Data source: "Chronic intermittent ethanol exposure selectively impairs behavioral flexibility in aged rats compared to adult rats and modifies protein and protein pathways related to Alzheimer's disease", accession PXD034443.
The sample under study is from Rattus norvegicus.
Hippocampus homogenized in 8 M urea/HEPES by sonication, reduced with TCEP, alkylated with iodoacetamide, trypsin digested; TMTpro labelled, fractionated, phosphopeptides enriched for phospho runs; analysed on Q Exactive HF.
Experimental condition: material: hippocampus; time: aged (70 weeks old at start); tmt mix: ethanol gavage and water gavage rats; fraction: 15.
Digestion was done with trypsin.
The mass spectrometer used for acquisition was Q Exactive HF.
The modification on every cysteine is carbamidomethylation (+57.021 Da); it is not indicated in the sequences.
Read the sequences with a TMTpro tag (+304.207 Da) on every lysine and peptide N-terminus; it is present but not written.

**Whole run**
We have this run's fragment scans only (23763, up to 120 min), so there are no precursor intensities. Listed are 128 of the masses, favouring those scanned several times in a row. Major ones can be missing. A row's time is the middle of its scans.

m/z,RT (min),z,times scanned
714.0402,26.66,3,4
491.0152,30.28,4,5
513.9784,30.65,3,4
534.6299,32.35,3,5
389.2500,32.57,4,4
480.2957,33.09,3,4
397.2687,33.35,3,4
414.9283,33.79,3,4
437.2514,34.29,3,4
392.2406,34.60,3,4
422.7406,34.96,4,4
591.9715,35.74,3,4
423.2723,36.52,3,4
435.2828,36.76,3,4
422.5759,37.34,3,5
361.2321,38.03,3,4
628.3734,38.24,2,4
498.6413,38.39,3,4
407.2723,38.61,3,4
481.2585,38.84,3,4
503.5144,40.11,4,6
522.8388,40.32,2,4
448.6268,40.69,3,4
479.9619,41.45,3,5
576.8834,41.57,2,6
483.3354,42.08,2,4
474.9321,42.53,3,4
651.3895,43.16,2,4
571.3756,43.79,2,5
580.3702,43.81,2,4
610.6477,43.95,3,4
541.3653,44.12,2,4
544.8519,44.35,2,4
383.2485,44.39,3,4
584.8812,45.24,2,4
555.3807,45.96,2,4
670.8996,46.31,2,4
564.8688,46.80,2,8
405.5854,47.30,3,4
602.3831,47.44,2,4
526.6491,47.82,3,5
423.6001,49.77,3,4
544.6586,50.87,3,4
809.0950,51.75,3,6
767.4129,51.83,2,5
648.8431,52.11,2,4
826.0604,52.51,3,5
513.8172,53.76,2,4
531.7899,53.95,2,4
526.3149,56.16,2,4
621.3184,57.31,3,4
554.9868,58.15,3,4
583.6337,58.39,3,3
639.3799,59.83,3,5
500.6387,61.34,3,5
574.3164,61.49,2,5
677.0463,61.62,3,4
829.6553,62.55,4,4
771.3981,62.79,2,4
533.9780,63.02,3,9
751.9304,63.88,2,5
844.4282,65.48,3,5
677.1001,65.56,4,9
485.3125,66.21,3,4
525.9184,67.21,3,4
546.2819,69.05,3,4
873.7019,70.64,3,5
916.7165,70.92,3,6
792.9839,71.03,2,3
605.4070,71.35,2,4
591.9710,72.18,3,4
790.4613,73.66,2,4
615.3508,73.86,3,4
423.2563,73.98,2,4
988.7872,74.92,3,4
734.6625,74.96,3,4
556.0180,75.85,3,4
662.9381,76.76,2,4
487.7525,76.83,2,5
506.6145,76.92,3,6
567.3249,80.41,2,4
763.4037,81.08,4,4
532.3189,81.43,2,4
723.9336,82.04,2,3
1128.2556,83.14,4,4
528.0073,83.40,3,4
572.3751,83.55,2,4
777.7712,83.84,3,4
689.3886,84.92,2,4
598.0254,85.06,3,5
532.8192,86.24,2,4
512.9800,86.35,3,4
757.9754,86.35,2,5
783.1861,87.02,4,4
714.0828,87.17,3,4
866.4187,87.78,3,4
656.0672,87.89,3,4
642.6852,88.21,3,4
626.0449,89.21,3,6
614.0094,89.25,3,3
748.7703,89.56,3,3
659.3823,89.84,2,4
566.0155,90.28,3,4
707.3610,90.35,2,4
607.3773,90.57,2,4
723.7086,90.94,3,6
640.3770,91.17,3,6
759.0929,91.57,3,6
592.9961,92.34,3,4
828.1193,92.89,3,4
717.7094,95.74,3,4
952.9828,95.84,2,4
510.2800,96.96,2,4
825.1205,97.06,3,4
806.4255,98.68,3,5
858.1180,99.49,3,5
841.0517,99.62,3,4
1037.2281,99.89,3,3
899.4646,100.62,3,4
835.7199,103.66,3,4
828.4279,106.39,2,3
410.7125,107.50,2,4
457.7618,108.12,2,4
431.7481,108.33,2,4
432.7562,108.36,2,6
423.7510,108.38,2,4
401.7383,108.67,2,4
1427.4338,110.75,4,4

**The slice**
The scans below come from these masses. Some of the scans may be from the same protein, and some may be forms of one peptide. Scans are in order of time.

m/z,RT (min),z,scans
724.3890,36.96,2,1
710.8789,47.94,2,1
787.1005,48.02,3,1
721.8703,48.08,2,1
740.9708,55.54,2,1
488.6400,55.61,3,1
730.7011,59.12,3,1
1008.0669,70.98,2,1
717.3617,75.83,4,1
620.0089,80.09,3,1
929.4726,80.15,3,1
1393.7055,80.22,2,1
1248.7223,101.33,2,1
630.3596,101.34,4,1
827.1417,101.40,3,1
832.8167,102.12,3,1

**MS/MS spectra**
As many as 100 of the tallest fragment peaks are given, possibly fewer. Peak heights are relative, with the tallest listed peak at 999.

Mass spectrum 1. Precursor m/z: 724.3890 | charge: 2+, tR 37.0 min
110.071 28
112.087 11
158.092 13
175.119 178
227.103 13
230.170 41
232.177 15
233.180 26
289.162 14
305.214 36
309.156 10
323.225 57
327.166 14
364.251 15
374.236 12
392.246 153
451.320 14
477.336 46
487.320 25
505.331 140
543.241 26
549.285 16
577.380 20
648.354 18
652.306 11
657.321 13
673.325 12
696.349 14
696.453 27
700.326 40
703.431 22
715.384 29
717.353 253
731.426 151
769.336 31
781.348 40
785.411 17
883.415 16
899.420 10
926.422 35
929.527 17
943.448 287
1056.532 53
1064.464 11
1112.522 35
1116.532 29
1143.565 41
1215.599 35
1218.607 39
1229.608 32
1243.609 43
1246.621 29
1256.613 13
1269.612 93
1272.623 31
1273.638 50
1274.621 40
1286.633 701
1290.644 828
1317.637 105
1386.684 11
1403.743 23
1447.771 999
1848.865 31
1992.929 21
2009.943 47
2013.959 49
Best hit: SIPEPTQTDR (near certain, 99%)
Protein: Microtubule-associated protein 1A (Map1a, P34926)
Peak annotations:
112.087	immonium R-NH3
158.092	y1-NH3
175.119	y1
305.214	cleaved tag
309.156	internal PTQ-H2O
327.166	internal PTQ
364.251	a1
392.246	b1
477.336	a2
487.320	b2-H2O
505.331	b2
543.241	internal PTQTD
700.326	y6-NH3
703.431	a4
715.384	precursor-H2O 2+
717.353	y6
731.426	b4
926.422	y8-NH3
929.527	b6
943.448	y8
1056.532	y9
1447.771	precursor

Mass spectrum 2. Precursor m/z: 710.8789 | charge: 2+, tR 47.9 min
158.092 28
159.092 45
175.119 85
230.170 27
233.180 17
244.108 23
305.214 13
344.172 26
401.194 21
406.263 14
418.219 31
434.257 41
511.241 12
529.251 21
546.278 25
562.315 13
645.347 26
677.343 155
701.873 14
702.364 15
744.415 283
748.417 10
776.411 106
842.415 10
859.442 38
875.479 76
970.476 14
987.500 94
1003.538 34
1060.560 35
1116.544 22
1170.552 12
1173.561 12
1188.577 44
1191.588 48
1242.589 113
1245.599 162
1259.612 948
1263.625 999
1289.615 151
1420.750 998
Best hit: EQDVVQGWR (near certain, 99%)
Protein: Microtubule-associated protein 1A (Map1a, P34926)
Peak annotations:
158.092	y1-NH3
159.092	immonium W
175.119	y1
305.214	cleaved tag
344.172	y2-NH3
401.194	y3-NH3
406.263	a1
418.219	y3
434.257	b1
529.251	y4-NH3
546.278	y4
562.315	b2
645.347	y5
677.343	b3
701.873	precursor-H2O 2+
702.364	precursor-NH3 2+
744.415	y6
748.417	a4
776.411	b4
842.415	y7-NH3
859.442	y7
875.479	b5
970.476	y8-NH3
987.500	y8
1003.538	b6
1060.560	b7
1420.750	precursor

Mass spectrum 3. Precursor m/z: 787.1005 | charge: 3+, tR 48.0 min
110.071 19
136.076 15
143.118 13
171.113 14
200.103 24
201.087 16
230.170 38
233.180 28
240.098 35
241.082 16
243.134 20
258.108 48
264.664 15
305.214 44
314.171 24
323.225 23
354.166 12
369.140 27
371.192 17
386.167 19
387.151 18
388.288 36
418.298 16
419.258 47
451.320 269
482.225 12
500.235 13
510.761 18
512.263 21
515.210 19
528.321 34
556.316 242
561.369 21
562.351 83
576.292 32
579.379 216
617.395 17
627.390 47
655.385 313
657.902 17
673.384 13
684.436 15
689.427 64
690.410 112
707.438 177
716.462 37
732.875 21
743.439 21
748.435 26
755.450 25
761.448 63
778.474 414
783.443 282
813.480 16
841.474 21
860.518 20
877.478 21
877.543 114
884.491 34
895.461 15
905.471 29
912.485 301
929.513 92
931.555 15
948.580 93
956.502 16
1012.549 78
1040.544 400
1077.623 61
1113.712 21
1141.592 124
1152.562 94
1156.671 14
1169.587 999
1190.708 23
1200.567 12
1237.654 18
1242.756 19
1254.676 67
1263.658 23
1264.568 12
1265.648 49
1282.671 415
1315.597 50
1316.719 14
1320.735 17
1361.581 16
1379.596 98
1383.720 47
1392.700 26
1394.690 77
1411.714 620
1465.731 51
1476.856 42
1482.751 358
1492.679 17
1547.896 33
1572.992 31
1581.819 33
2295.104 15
Best hit: NHVQEQELEAVAQQK (near certain, 99%)
Protein: Family with sequence similarity 120 member C (Fam120c, A0A8I6A052)
Peak annotations:
110.071	immonium H
143.118	internal AV-CO
171.113	internal AV
200.103	internal AQ
201.087	internal EA
240.098	internal QE-H2O
243.134	internal EL
258.108	internal QE
305.214	cleaved tag
314.171	internal LEA
369.140	internal EQE-H2O
371.192	internal QEL
386.167	internal QEQ
387.151	internal EQE
419.258	b1
451.320	y1
500.235	internal EQEL
512.263	b6-NH3 2+
515.210	internal QEQE
528.321	a2
556.316	b2
561.369	y2-H2O
562.351	y2-NH3
576.292	b7-H2O 2+
579.379	y2
627.390	a3
655.385	b3
689.427	y3-H2O
690.410	y3-NH3
707.438	y3
732.875	b10-H2O 2+
755.450	a4
761.448	y4-NH3
778.474	y4
783.443	b4
860.518	y5-NH3
877.543	y5
884.491	a5
895.461	b5-NH3
912.485	b5
931.555	y6-NH3
948.580	y6
1012.549	a6
1040.544	b6
1077.623	y7
1141.592	a7
1152.562	b7-NH3
1169.587	b7
1190.708	y8
1254.676	a8
1265.648	b8-NH3
1282.671	b8
1383.720	a9
1394.690	b9-NH3
1411.714	b9
1465.731	b10-NH3
1482.751	b10
1581.819	b11

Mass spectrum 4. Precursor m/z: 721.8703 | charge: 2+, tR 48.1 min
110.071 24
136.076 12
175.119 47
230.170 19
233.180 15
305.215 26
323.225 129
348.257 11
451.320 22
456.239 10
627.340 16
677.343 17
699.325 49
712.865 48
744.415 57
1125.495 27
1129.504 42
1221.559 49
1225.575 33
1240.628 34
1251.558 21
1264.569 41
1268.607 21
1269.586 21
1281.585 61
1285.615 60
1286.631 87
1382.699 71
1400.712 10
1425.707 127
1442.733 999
Best hit: EQDVVQGWR with a sodium ion in place of a proton (+21.982 Da); the site is not settled (toss-up, 40%); alternatively anything else (toss-up, 60%)
Protein: Microtubule-associated protein 1A (Map1a, P34926), if the peptide is right
Peak annotations:
175.119	y1
305.215	cleaved tag
456.239	b1
699.325	b3
712.865	precursor-H2O 2+
744.415	y6
1442.733	precursor

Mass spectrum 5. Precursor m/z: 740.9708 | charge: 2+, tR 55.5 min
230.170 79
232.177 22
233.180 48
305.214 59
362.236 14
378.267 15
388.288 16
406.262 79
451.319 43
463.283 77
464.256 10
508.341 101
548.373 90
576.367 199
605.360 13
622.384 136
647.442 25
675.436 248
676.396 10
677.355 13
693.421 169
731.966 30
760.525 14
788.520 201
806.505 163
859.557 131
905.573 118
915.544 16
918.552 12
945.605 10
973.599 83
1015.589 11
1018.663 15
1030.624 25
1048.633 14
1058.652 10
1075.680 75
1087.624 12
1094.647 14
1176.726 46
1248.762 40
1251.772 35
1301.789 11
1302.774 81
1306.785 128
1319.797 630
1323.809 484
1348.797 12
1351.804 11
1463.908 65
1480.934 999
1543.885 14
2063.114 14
Best hit: TGIVLANGK (near certain, 99%)
Protein: Microtubule-associated protein 1A (Map1a, P34926)
Peak annotations:
305.214	cleaved tag
378.267	a1
406.262	b1
451.319	y1
463.283	b2
508.341	y2
548.373	a3
576.367	b3
605.360	y3-NH3
622.384	y3
647.442	a4
675.436	b4
676.396	y4-NH3
693.421	y4
731.966	precursor-H2O 2+
760.525	a5
788.520	b5
806.505	y5
859.557	b6
905.573	y6
945.605	a7
973.599	b7
1018.663	y7
1030.624	b8
1058.652	y8-NH3
1075.680	y8
1480.934	precursor

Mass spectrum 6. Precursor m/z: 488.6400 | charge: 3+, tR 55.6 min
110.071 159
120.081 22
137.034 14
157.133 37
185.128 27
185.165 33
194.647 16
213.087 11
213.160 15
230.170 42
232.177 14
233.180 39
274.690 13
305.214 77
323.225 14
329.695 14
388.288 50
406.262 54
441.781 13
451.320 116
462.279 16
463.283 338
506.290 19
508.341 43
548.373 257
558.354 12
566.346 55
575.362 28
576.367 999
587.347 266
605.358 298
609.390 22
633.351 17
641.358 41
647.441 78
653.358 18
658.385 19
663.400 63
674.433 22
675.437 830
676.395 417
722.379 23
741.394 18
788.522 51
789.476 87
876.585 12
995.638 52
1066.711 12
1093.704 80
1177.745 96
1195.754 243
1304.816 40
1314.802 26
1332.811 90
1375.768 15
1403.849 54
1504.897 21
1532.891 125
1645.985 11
Compared with scan 5, the neutral mass is about 17.03 Da lighter. Shared peaks include scan 5's b1, b2, b3, b4, b5, y1 and y2. Shifted by that mass: that scan's y3 to 605.358, y4 to 676.395, y5 to 789.476.
Best hit: TGIVLAN[-17.0265]GK (likely, 75%); alternatively anything else (long shot, 25%)
Protein: Microtubule-associated protein 1A (Map1a, P34926), if the peptide is right
Peak annotations:
157.133	internal LA-CO
185.128	internal LA
185.165	internal IV-CO
213.160	internal IV
305.214	cleaved tag
406.262	b1
451.320	y1
463.283	b2
508.341	y2
548.373	a3
558.354	b3-H2O
576.367	b3
587.347	y3-H2O
605.358	y3
647.441	a4
658.385	y4-H2O
675.437	b4
676.395	y4
788.522	b5
789.476	y5

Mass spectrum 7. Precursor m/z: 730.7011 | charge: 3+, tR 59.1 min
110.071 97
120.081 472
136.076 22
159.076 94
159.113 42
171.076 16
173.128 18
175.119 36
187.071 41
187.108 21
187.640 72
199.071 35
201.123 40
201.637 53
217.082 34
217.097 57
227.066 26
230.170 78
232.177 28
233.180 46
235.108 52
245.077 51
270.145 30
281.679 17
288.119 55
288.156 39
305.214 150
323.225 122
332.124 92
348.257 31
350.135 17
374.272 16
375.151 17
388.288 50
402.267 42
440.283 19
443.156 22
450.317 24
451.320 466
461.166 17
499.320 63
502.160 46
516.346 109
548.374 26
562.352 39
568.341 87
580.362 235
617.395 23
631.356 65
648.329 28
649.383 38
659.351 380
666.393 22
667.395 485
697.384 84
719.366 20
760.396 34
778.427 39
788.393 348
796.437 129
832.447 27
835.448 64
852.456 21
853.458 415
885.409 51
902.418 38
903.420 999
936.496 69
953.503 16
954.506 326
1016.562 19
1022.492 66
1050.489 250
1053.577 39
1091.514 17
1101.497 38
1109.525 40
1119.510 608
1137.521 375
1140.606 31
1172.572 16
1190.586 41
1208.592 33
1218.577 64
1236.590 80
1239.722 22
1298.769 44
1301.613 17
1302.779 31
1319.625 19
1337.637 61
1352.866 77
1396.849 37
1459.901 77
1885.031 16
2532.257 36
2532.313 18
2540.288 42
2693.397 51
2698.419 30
Best hit: PPCEDFSVTGESEK (near certain, 99%)
Protein: Microtubule-associated protein 1A (Map1a, P34926)
Peak annotations:
120.081	immonium F
159.076	internal TG
159.113	internal SV-CO
173.128	internal VT-CO
187.071	internal GE
187.108	internal SV
199.071	internal ES-H2O
201.123	internal VT
217.082	internal ES
217.097	internal FS-H2O
227.066	internal ED-H2O
235.108	internal FS
245.077	internal ED
270.145	internal SVT-H2O
281.679	y2-H2O 2+
288.119	internal TGE
288.156	internal SVT
305.214	cleaved tag
332.124	internal DFS-H2O
350.135	internal DFS
374.272	a1
375.151	internal TGES
402.267	b1
451.320	y1
499.320	b2
502.160	internal PCED
562.352	y2-H2O
580.362	y2
631.356	a3
649.383	y3-H2O
659.351	b3
667.395	y3
760.396	a4
778.427	y4-H2O
788.393	b4
796.437	y4
835.448	y5-H2O
853.458	y5
885.409	b5-H2O
903.420	b5
936.496	y6-H2O
954.506	y6
1022.492	a6
1050.489	b6
1053.577	y7
1109.525	a7
1119.510	b7-H2O
1137.521	b7
1140.606	y8
1208.592	a8
1218.577	b8-H2O
1236.590	b8
1319.625	b9-H2O
1337.637	b9

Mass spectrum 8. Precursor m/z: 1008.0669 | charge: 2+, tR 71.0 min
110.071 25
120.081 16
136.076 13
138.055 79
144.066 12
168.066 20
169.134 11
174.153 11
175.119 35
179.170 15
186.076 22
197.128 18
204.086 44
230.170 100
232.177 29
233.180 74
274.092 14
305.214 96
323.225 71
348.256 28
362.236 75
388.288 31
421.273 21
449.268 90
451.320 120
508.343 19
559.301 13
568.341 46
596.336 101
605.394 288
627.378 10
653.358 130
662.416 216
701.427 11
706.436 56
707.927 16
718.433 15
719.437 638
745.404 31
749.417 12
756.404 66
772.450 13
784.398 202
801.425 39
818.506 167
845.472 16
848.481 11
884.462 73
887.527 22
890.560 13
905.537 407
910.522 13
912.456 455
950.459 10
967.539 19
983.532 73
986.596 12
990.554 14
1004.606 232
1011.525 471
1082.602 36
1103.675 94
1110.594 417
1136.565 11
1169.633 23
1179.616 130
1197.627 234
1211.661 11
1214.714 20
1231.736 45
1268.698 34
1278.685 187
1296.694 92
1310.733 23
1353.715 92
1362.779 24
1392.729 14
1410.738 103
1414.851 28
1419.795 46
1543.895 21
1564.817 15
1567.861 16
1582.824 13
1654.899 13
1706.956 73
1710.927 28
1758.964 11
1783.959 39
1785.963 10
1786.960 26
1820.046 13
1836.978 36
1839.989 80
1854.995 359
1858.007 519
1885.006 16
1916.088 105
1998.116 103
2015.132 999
Best hit: GSFGMQVVSVGGPGK (near certain, 99%)
Protein: Family with sequence similarity 120 member C (Fam120c, A0A8I6A052)
Peak annotations:
120.081	immonium F
305.214	cleaved tag
362.236	b1
421.273	a2
449.268	b2
451.320	y1
508.343	y2
568.341	a3
596.336	b3
605.394	y3
653.358	b4
662.416	y4
719.437	y5
756.404	a5
784.398	b5
818.506	y6
884.462	a6
887.527	y7-H2O
905.537	y7
912.456	b6
983.532	a7
986.596	y8-H2O
1004.606	y8
1011.525	b7
1082.602	a8
1103.675	y9
1110.594	b8
1169.633	a9
1179.616	b9-H2O
1197.627	b9
1214.714	y10-NH3
1231.736	y10
1268.698	a10
1278.685	b10-H2O
1296.694	b10
1353.715	b11
1362.779	y11
1392.729	b12-H2O
1410.738	b12
1419.795	y12
1564.817	b14
2015.132	precursor

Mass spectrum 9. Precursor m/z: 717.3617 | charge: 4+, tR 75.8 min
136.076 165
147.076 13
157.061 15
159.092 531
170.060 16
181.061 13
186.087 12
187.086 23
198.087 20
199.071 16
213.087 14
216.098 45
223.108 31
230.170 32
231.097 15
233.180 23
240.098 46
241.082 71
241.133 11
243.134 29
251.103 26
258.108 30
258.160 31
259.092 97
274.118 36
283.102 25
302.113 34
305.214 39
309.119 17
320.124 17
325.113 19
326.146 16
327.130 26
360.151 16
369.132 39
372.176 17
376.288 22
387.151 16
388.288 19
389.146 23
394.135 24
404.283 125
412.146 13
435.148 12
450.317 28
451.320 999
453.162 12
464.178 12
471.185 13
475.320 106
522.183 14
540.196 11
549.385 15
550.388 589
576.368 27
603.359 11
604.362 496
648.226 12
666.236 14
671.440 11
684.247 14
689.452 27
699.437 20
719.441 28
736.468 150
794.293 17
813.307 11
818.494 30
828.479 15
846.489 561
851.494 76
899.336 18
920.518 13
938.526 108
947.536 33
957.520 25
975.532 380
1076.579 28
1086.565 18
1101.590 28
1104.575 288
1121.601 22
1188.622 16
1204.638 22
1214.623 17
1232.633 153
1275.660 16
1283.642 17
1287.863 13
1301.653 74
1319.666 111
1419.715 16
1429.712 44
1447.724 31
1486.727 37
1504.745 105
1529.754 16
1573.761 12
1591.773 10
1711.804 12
Best hit: VAELEEEQSQGSSSYSDWVK (near certain, 99%)
Protein: Microtubule-associated protein 1A (Map1a, P34926)
Peak annotations:
136.076	immonium Y
159.092	immonium W
186.087	internal QG
198.087	internal QS-H2O
216.098	internal QS
223.108	internal SY-CO
231.097	internal EE-CO
240.098	internal EQ-H2O
241.082	internal EE-H2O
243.134	internal EL
251.103	internal SY
258.108	internal EQ
259.092	internal EE
274.118	internal DW-CO
302.113	internal DW
305.214	cleaved tag
360.151	internal SQGS
372.176	internal ELE
376.288	a1
387.151	internal EEQ
389.146	internal SDW
404.283	b1
451.320	y1
453.162	internal SYSD
475.320	b2
550.388	y2
576.368	a3
604.362	b3
699.437	b4-H2O
719.441	y3-NH3
736.468	y3
818.494	a5
828.479	b5-H2O
846.489	b5
851.494	y4
920.518	y5-H2O
938.526	y5
947.536	a6
957.520	b6-H2O
975.532	b6
1076.579	a7
1086.565	b7-H2O
1101.590	y6
1104.575	b7
1188.622	y7
1204.638	a8
1214.623	b8-H2O
1232.633	b8
1275.660	y8
1301.653	b9-H2O
1319.666	b9
1419.715	y10
1429.712	b10-H2O
1447.724	b10
1486.727	b11-H2O
1504.745	b11
1529.754	y11-H2O
1573.761	b12-H2O
1591.773	b12

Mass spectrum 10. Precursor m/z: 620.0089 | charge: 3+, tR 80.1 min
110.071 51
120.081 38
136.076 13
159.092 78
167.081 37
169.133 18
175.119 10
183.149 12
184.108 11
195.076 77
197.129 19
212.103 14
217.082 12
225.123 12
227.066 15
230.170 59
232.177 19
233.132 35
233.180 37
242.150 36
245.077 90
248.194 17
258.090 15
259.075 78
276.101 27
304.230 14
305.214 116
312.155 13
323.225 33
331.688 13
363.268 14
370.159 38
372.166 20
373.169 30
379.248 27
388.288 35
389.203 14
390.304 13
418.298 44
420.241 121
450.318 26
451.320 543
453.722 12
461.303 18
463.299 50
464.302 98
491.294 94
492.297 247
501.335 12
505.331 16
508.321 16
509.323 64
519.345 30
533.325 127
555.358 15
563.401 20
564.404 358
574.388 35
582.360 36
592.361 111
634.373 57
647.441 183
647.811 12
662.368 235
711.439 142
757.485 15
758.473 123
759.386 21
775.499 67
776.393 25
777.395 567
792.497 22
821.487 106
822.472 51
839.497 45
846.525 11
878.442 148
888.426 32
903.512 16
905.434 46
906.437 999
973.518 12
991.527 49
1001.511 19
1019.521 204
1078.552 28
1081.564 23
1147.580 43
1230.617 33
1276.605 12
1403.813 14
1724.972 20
Best hit: DLEDEIQM[+15.9949]LK (near certain, 99%)
Protein: ERC protein 2 (Erc2, Q8K3M6)
Peak annotations:
217.082	internal ED-CO
227.066	internal ED-H2O
242.150	internal IQ
245.077	internal ED
276.101	internal QM[+15.9949]
305.214	cleaved tag
420.241	b1
451.320	y1
505.331	a2
533.325	b2
564.404	y2
634.373	a3
647.441	y3-CH4SO
662.368	b3
711.439	y3
759.386	b4-H2O
775.499	y4-CH4SO
777.395	b4
821.487	y4-H2O
822.472	y4-NH3
839.497	y4
878.442	a5
888.426	b5-H2O
906.437	b5
991.527	a6
1001.511	b6-H2O
1019.521	b6
1147.580	b7
1230.617	b8-CH4SO
1276.605	b8-H2O

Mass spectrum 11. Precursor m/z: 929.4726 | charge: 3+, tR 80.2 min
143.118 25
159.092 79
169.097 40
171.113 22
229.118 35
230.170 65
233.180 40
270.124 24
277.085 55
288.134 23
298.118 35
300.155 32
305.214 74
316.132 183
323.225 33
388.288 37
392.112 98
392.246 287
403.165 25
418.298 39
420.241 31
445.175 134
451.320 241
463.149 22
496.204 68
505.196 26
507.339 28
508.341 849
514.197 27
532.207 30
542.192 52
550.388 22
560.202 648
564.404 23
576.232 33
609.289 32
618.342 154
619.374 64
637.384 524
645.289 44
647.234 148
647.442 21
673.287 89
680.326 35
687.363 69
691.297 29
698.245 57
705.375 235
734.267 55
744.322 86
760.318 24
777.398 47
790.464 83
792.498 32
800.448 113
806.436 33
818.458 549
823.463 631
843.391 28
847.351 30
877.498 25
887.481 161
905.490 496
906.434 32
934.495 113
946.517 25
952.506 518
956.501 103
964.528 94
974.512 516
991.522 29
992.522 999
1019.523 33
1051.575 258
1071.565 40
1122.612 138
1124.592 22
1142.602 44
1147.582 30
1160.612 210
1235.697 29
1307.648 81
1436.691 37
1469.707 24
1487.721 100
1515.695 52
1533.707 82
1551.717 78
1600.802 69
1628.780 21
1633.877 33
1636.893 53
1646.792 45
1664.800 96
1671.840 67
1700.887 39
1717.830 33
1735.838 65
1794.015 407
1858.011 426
Best hit: SPESLSSPAM[+15.9949]EDLAVEWEGK (near certain, 99%)
Protein: Microtubule-associated protein 1A (Map1a, P34926)
Peak annotations:
143.118	internal AV-CO
159.092	immonium W
169.097	internal PA
171.113	internal AV
229.118	internal DL
277.085	internal M[+15.9949]E
288.134	internal EW-CO
298.118	internal EW-H2O
300.155	internal DLA
305.214	cleaved tag
316.132	internal EW
392.112	internal M[+15.9949]ED
392.246	b1
403.165	internal SPAM[+15.9949]
445.175	internal EWE
451.320	y1
463.149	internal AM[+15.9949]ED
505.196	internal M[+15.9949]EDL
508.341	y2
560.202	internal PAM[+15.9949]ED
618.342	b3
619.374	y3-H2O
637.384	y3
673.287	internal PAM[+15.9949]EDL
687.363	b4-H2O
705.375	b4
790.464	a5
800.448	b5-H2O
806.436	y4-NH3
818.458	b5
823.463	y4
877.498	a6
887.481	b6-H2O
905.490	b6
934.495	y5-H2O
952.506	y5
964.528	a7
974.512	b7-H2O
992.522	b7
1051.575	y6
1071.565	b8-H2O
1122.612	y7
1142.602	b9-H2O
1160.612	b9
1235.697	y8
1307.648	b10
1436.691	b11
1487.721	b12-CH4SO
1533.707	b12-H2O
1551.717	b12
1600.802	b13-CH4SO
1646.792	b13-H2O
1664.800	b13
1671.840	b14-CH4SO
1717.830	b14-H2O
1735.838	b14

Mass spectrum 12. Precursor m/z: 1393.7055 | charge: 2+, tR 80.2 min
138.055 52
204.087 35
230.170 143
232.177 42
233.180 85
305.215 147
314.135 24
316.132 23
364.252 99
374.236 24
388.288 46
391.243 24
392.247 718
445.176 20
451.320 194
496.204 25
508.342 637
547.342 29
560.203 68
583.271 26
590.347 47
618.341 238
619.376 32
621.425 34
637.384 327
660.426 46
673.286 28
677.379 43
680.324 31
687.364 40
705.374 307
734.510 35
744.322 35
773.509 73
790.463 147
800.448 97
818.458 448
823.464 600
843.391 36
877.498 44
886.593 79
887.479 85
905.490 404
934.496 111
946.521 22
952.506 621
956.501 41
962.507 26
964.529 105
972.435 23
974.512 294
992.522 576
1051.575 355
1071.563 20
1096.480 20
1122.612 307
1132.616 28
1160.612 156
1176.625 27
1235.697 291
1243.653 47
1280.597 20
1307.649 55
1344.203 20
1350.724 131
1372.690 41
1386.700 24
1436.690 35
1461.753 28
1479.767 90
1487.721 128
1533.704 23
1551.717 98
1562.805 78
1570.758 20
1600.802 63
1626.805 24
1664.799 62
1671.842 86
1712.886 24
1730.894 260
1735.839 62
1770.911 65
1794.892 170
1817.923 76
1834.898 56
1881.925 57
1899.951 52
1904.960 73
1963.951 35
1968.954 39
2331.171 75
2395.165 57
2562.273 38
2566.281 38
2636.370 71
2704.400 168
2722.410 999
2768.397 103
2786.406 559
Same neutral mass as scan 11, in a different charge state and at about the same time. Shared peaks include that scan's y1, y2, y3, y4, y5, y6, y7 and y8.
Best hit: SPESLSSPAM[+15.9949]EDLAVEWEGK (near certain, 99%)
Protein: Microtubule-associated protein 1A (Map1a, P34926)
Peak annotations:
305.215	cleaved tag
314.135	internal PES
316.132	internal EW
364.252	a1
392.247	b1
445.176	internal PAM[+15.9949]E
451.320	y1
508.342	y2
560.203	internal PAM[+15.9949]ED
590.347	a3
618.341	b3
619.376	y3-H2O
637.384	y3
673.286	internal PAM[+15.9949]EDL
677.379	a4
687.364	b4-H2O
705.374	b4
790.463	a5
800.448	b5-H2O
818.458	b5
823.464	y4
877.498	a6
887.479	b6-H2O
905.490	b6
934.496	y5-H2O
952.506	y5
964.529	a7
974.512	b7-H2O
992.522	b7
1051.575	y6
1071.563	b8-H2O
1122.612	y7
1132.616	a9
1160.612	b9
1235.697	y8
1243.653	b10-CH4SO
1307.649	b10
1350.724	y9
1372.690	b11-CH4SO
1436.690	b11
1461.753	y10-H2O
1479.767	y10
1487.721	b12-CH4SO
1533.704	b12-H2O
1551.717	b12
1562.805	y11-CH4SO
1600.802	b13-CH4SO
1626.805	y11
1664.799	b13
1671.842	b14-CH4SO
1730.894	y13-CH4SO
1735.839	b14
1770.911	b15-CH4SO
1794.892	y13
1817.923	y14-CH4SO
1834.898	b15
1881.925	y14
1899.951	b16-CH4SO
1904.960	y15-CH4SO
1963.951	b16
1968.954	y15
2331.171	y19-CH4SO
2395.165	y19
2786.406	precursor

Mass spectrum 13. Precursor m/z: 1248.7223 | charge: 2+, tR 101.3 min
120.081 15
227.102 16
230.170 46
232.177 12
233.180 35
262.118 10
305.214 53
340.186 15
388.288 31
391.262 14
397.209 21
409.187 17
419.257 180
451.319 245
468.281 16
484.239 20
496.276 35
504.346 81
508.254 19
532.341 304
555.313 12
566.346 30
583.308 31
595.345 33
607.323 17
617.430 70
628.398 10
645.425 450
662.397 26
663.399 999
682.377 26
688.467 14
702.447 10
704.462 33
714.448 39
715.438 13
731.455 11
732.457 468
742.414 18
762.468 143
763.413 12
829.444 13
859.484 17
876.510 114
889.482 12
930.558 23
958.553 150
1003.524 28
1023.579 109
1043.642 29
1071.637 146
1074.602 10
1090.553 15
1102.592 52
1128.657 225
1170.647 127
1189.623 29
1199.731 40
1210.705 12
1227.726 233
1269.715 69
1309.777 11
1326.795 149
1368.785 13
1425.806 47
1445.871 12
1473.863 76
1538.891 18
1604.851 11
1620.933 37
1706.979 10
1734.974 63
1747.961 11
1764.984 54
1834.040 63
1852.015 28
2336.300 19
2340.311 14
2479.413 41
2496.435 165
Best hit: NLISPELGVVFFNVPDK (near certain, 99%)
Protein: Microtubule-associated protein 1A (Map1a, P34926)
Peak annotations:
120.081	immonium F
227.102	internal PE
262.118	internal FN
305.214	cleaved tag
340.186	internal PEL
391.262	a1
397.209	internal PELG
409.187	internal FFN
419.257	b1
451.319	y1
496.276	internal PELGV
504.346	a2
508.254	internal VFFN
532.341	b2
566.346	y2
595.345	internal PELGVV
617.430	a3
628.398	b3-NH3
645.425	b3
663.399	y3
704.462	a4
714.448	b4-H2O
732.457	b4
762.468	y4
859.484	y5-NH3
876.510	y5
930.558	a6
958.553	b6
1023.579	y6
1043.642	a7
1071.637	b7
1128.657	b8
1170.647	y7
1199.731	a9
1210.705	b9-NH3
1227.726	b9
1269.715	y8
1309.777	b10-NH3
1326.795	b10
1368.785	y9
1425.806	y10
1445.871	a11
1473.863	b11
1538.891	y11
1620.933	b12
1706.979	a13
1734.974	b13
1747.961	y13-NH3
1764.984	y13
1834.040	b14
1852.015	y14
2496.435	precursor

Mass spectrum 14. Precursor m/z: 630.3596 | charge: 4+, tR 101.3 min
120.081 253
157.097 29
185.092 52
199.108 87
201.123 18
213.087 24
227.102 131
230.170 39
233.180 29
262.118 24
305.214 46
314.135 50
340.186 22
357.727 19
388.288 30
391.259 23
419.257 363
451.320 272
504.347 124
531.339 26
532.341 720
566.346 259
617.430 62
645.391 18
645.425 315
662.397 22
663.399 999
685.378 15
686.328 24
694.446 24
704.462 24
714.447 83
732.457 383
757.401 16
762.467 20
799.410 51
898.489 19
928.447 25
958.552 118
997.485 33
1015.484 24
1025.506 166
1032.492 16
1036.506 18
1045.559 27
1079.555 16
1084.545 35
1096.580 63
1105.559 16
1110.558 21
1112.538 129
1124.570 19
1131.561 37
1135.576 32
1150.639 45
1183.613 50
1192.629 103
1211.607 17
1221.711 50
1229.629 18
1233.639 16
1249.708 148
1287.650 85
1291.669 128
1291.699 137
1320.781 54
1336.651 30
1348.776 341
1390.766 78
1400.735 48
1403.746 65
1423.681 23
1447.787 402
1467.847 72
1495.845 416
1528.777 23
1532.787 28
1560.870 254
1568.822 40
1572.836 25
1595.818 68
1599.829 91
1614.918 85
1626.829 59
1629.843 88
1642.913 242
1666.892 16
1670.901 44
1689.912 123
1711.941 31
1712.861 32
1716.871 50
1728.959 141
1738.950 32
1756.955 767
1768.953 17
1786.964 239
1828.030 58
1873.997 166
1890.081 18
Best hit: none found

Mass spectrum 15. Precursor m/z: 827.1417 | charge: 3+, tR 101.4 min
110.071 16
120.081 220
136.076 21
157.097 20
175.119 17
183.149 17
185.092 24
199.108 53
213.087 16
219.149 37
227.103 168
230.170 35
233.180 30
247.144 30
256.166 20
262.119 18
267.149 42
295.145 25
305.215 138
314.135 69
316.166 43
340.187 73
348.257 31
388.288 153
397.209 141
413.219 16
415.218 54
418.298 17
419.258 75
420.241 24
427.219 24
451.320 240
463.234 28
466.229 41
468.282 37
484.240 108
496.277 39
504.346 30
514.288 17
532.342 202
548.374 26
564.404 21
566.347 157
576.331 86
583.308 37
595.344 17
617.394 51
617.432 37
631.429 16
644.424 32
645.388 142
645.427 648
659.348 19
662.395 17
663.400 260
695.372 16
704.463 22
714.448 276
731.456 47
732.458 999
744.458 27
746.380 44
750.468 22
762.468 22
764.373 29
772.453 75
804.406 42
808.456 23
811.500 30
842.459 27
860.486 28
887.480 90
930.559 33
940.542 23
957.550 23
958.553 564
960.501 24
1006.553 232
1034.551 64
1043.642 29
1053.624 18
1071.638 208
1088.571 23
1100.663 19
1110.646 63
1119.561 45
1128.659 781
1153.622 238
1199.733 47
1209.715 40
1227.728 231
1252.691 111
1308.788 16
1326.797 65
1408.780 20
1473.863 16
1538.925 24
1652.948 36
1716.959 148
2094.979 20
Against scan 13, this peptide measures about 17.03 Da lighter. Shared peaks include scan 13's b8, b9, b10, b11, y1, y2, y3 and y4. Shifted by that mass: scan 13's y6 to 1006.553, y7 to 1153.622, y8 to 1252.691, y10 to 1408.780.
Best hit: NLISPELGVVFFN[-17.0265]VPDK (likely, 75%); alternatively anything else (long shot, 25%)
Protein: Microtubule-associated protein 1A (Map1a, P34926), if the peptide is right
Peak annotations:
120.081	immonium F
157.097	internal GV
185.092	internal SP
199.108	internal PE-CO
213.087	internal PD
219.149	internal VF-CO
227.103	internal PE
247.144	internal VF
256.166	internal GVV
267.149	internal FF-CO
295.145	internal FF
305.215	cleaved tag
314.135	internal SPE
340.187	internal PEL
397.209	internal PELG
419.258	b1
427.219	internal ISPE
451.320	y1
496.277	internal PELGV
504.346	a2
532.342	b2
566.347	y2
595.344	internal PELGVV
617.432	a3
645.388	y3-H2O
645.427	b3
663.400	y3
704.463	a4
714.448	b4-H2O
732.458	b4
744.458	y4-H2O
762.468	y4
811.500	b5-H2O
842.459	y5-NH3
930.559	a6
940.542	b6-H2O
958.553	b6
1006.553	y6
1043.642	a7
1053.624	b7-H2O
1071.638	b7
1100.663	a8
1110.646	b8-H2O
1128.659	b8
1153.622	y7
1199.733	a9
1209.715	b9-H2O
1227.728	b9
1252.691	y8
1308.788	b10-H2O
1326.797	b10
1408.780	y10
1473.863	b11

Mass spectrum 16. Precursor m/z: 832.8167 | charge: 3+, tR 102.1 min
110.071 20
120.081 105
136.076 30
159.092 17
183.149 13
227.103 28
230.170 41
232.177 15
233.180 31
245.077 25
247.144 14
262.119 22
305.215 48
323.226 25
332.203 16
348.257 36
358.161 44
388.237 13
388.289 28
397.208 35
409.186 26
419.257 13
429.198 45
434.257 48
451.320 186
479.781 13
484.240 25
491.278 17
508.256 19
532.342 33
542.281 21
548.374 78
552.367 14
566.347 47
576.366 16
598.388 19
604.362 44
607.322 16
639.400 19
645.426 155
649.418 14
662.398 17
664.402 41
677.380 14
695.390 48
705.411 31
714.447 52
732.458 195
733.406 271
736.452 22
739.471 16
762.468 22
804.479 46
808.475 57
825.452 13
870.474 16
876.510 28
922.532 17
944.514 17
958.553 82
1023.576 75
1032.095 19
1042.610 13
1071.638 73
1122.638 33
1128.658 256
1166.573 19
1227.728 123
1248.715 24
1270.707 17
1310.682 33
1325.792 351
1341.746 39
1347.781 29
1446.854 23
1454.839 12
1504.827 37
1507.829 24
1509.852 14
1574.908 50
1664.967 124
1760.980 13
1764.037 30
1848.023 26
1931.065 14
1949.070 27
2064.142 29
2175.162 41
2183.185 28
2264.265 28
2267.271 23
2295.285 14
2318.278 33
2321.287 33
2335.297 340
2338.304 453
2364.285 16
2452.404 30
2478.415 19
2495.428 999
The same neutral mass as scan 13, in a different charge state. The peaks in common include that scan's b7, b8, b9, y1, y2, y4, y5 and y6.
Best hit: NLISPELGVVFFNVPDK (near certain, 99%)
Protein: Microtubule-associated protein 1A (Map1a, P34926)
Peak annotations:
120.081	immonium F
305.215	cleaved tag
332.203	y3 2+
397.208	internal PELG
409.186	internal FFN
419.257	b1
451.320	y1
508.256	internal VFFN
532.342	b2
566.347	y2
645.426	b3
714.447	b4-H2O
732.458	b4
762.468	y4
876.510	y5
958.553	b6
1023.576	y6
1071.638	b7
1128.658	b8
1227.728	b9
1248.715	precursor 2+

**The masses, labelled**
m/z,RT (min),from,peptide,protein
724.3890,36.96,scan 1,SIPEPTQTDR,Map1a
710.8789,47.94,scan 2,EQDVVQGWR,Map1a
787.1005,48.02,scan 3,NHVQEQELEAVAQQK,Fam120c
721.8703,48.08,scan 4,"EQDVVQGWR, carrying a sodium ion in place of a proton (+21.982 Da) at an undetermined site (only a guess)","Map1a, if the peptide is right"
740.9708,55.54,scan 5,TGIVLANGK,Map1a
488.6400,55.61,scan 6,TGIVLAN[-17.0265]GK (uncertain),"Map1a, if the peptide is right"
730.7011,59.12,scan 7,PPCEDFSVTGESEK,Map1a
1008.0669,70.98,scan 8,GSFGMQVVSVGGPGK,Fam120c
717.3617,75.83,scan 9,VAELEEEQSQGSSSYSDWVK,Map1a
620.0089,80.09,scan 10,DLEDEIQM[+15.9949]LK,Erc2
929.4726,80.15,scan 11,SPESLSSPAM[+15.9949]EDLAVEWEGK,Map1a
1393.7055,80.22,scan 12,SPESLSSPAM[+15.9949]EDLAVEWEGK,Map1a
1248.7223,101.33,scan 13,NLISPELGVVFFNVPDK,Map1a
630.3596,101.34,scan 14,not assigned,-
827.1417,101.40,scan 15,NLISPELGVVFFN[-17.0265]VPDK (uncertain),"Map1a, if the peptide is right"
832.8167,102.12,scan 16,NLISPELGVVFFNVPDK,Map1a

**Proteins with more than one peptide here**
- Scans 1, 2, 5, 7, 9, 11, 12, 13 and 16: 7 peptides of Microtubule-associated protein 1A (Map1a, P34926). These scans cover residues 106-142, 227-235, 908-921, 1301-1320, 1478-1487 and 1611-1619 of its 2774 residues. Scans 4, 6 and 15 may belong here too.
- Scans 3 and 8: 2 peptides of Family with sequence similarity 120 member C (Fam120c, A0A8I6A052). These scans cover residues 1111-1125 and 1213-1227 of its 1229 residues.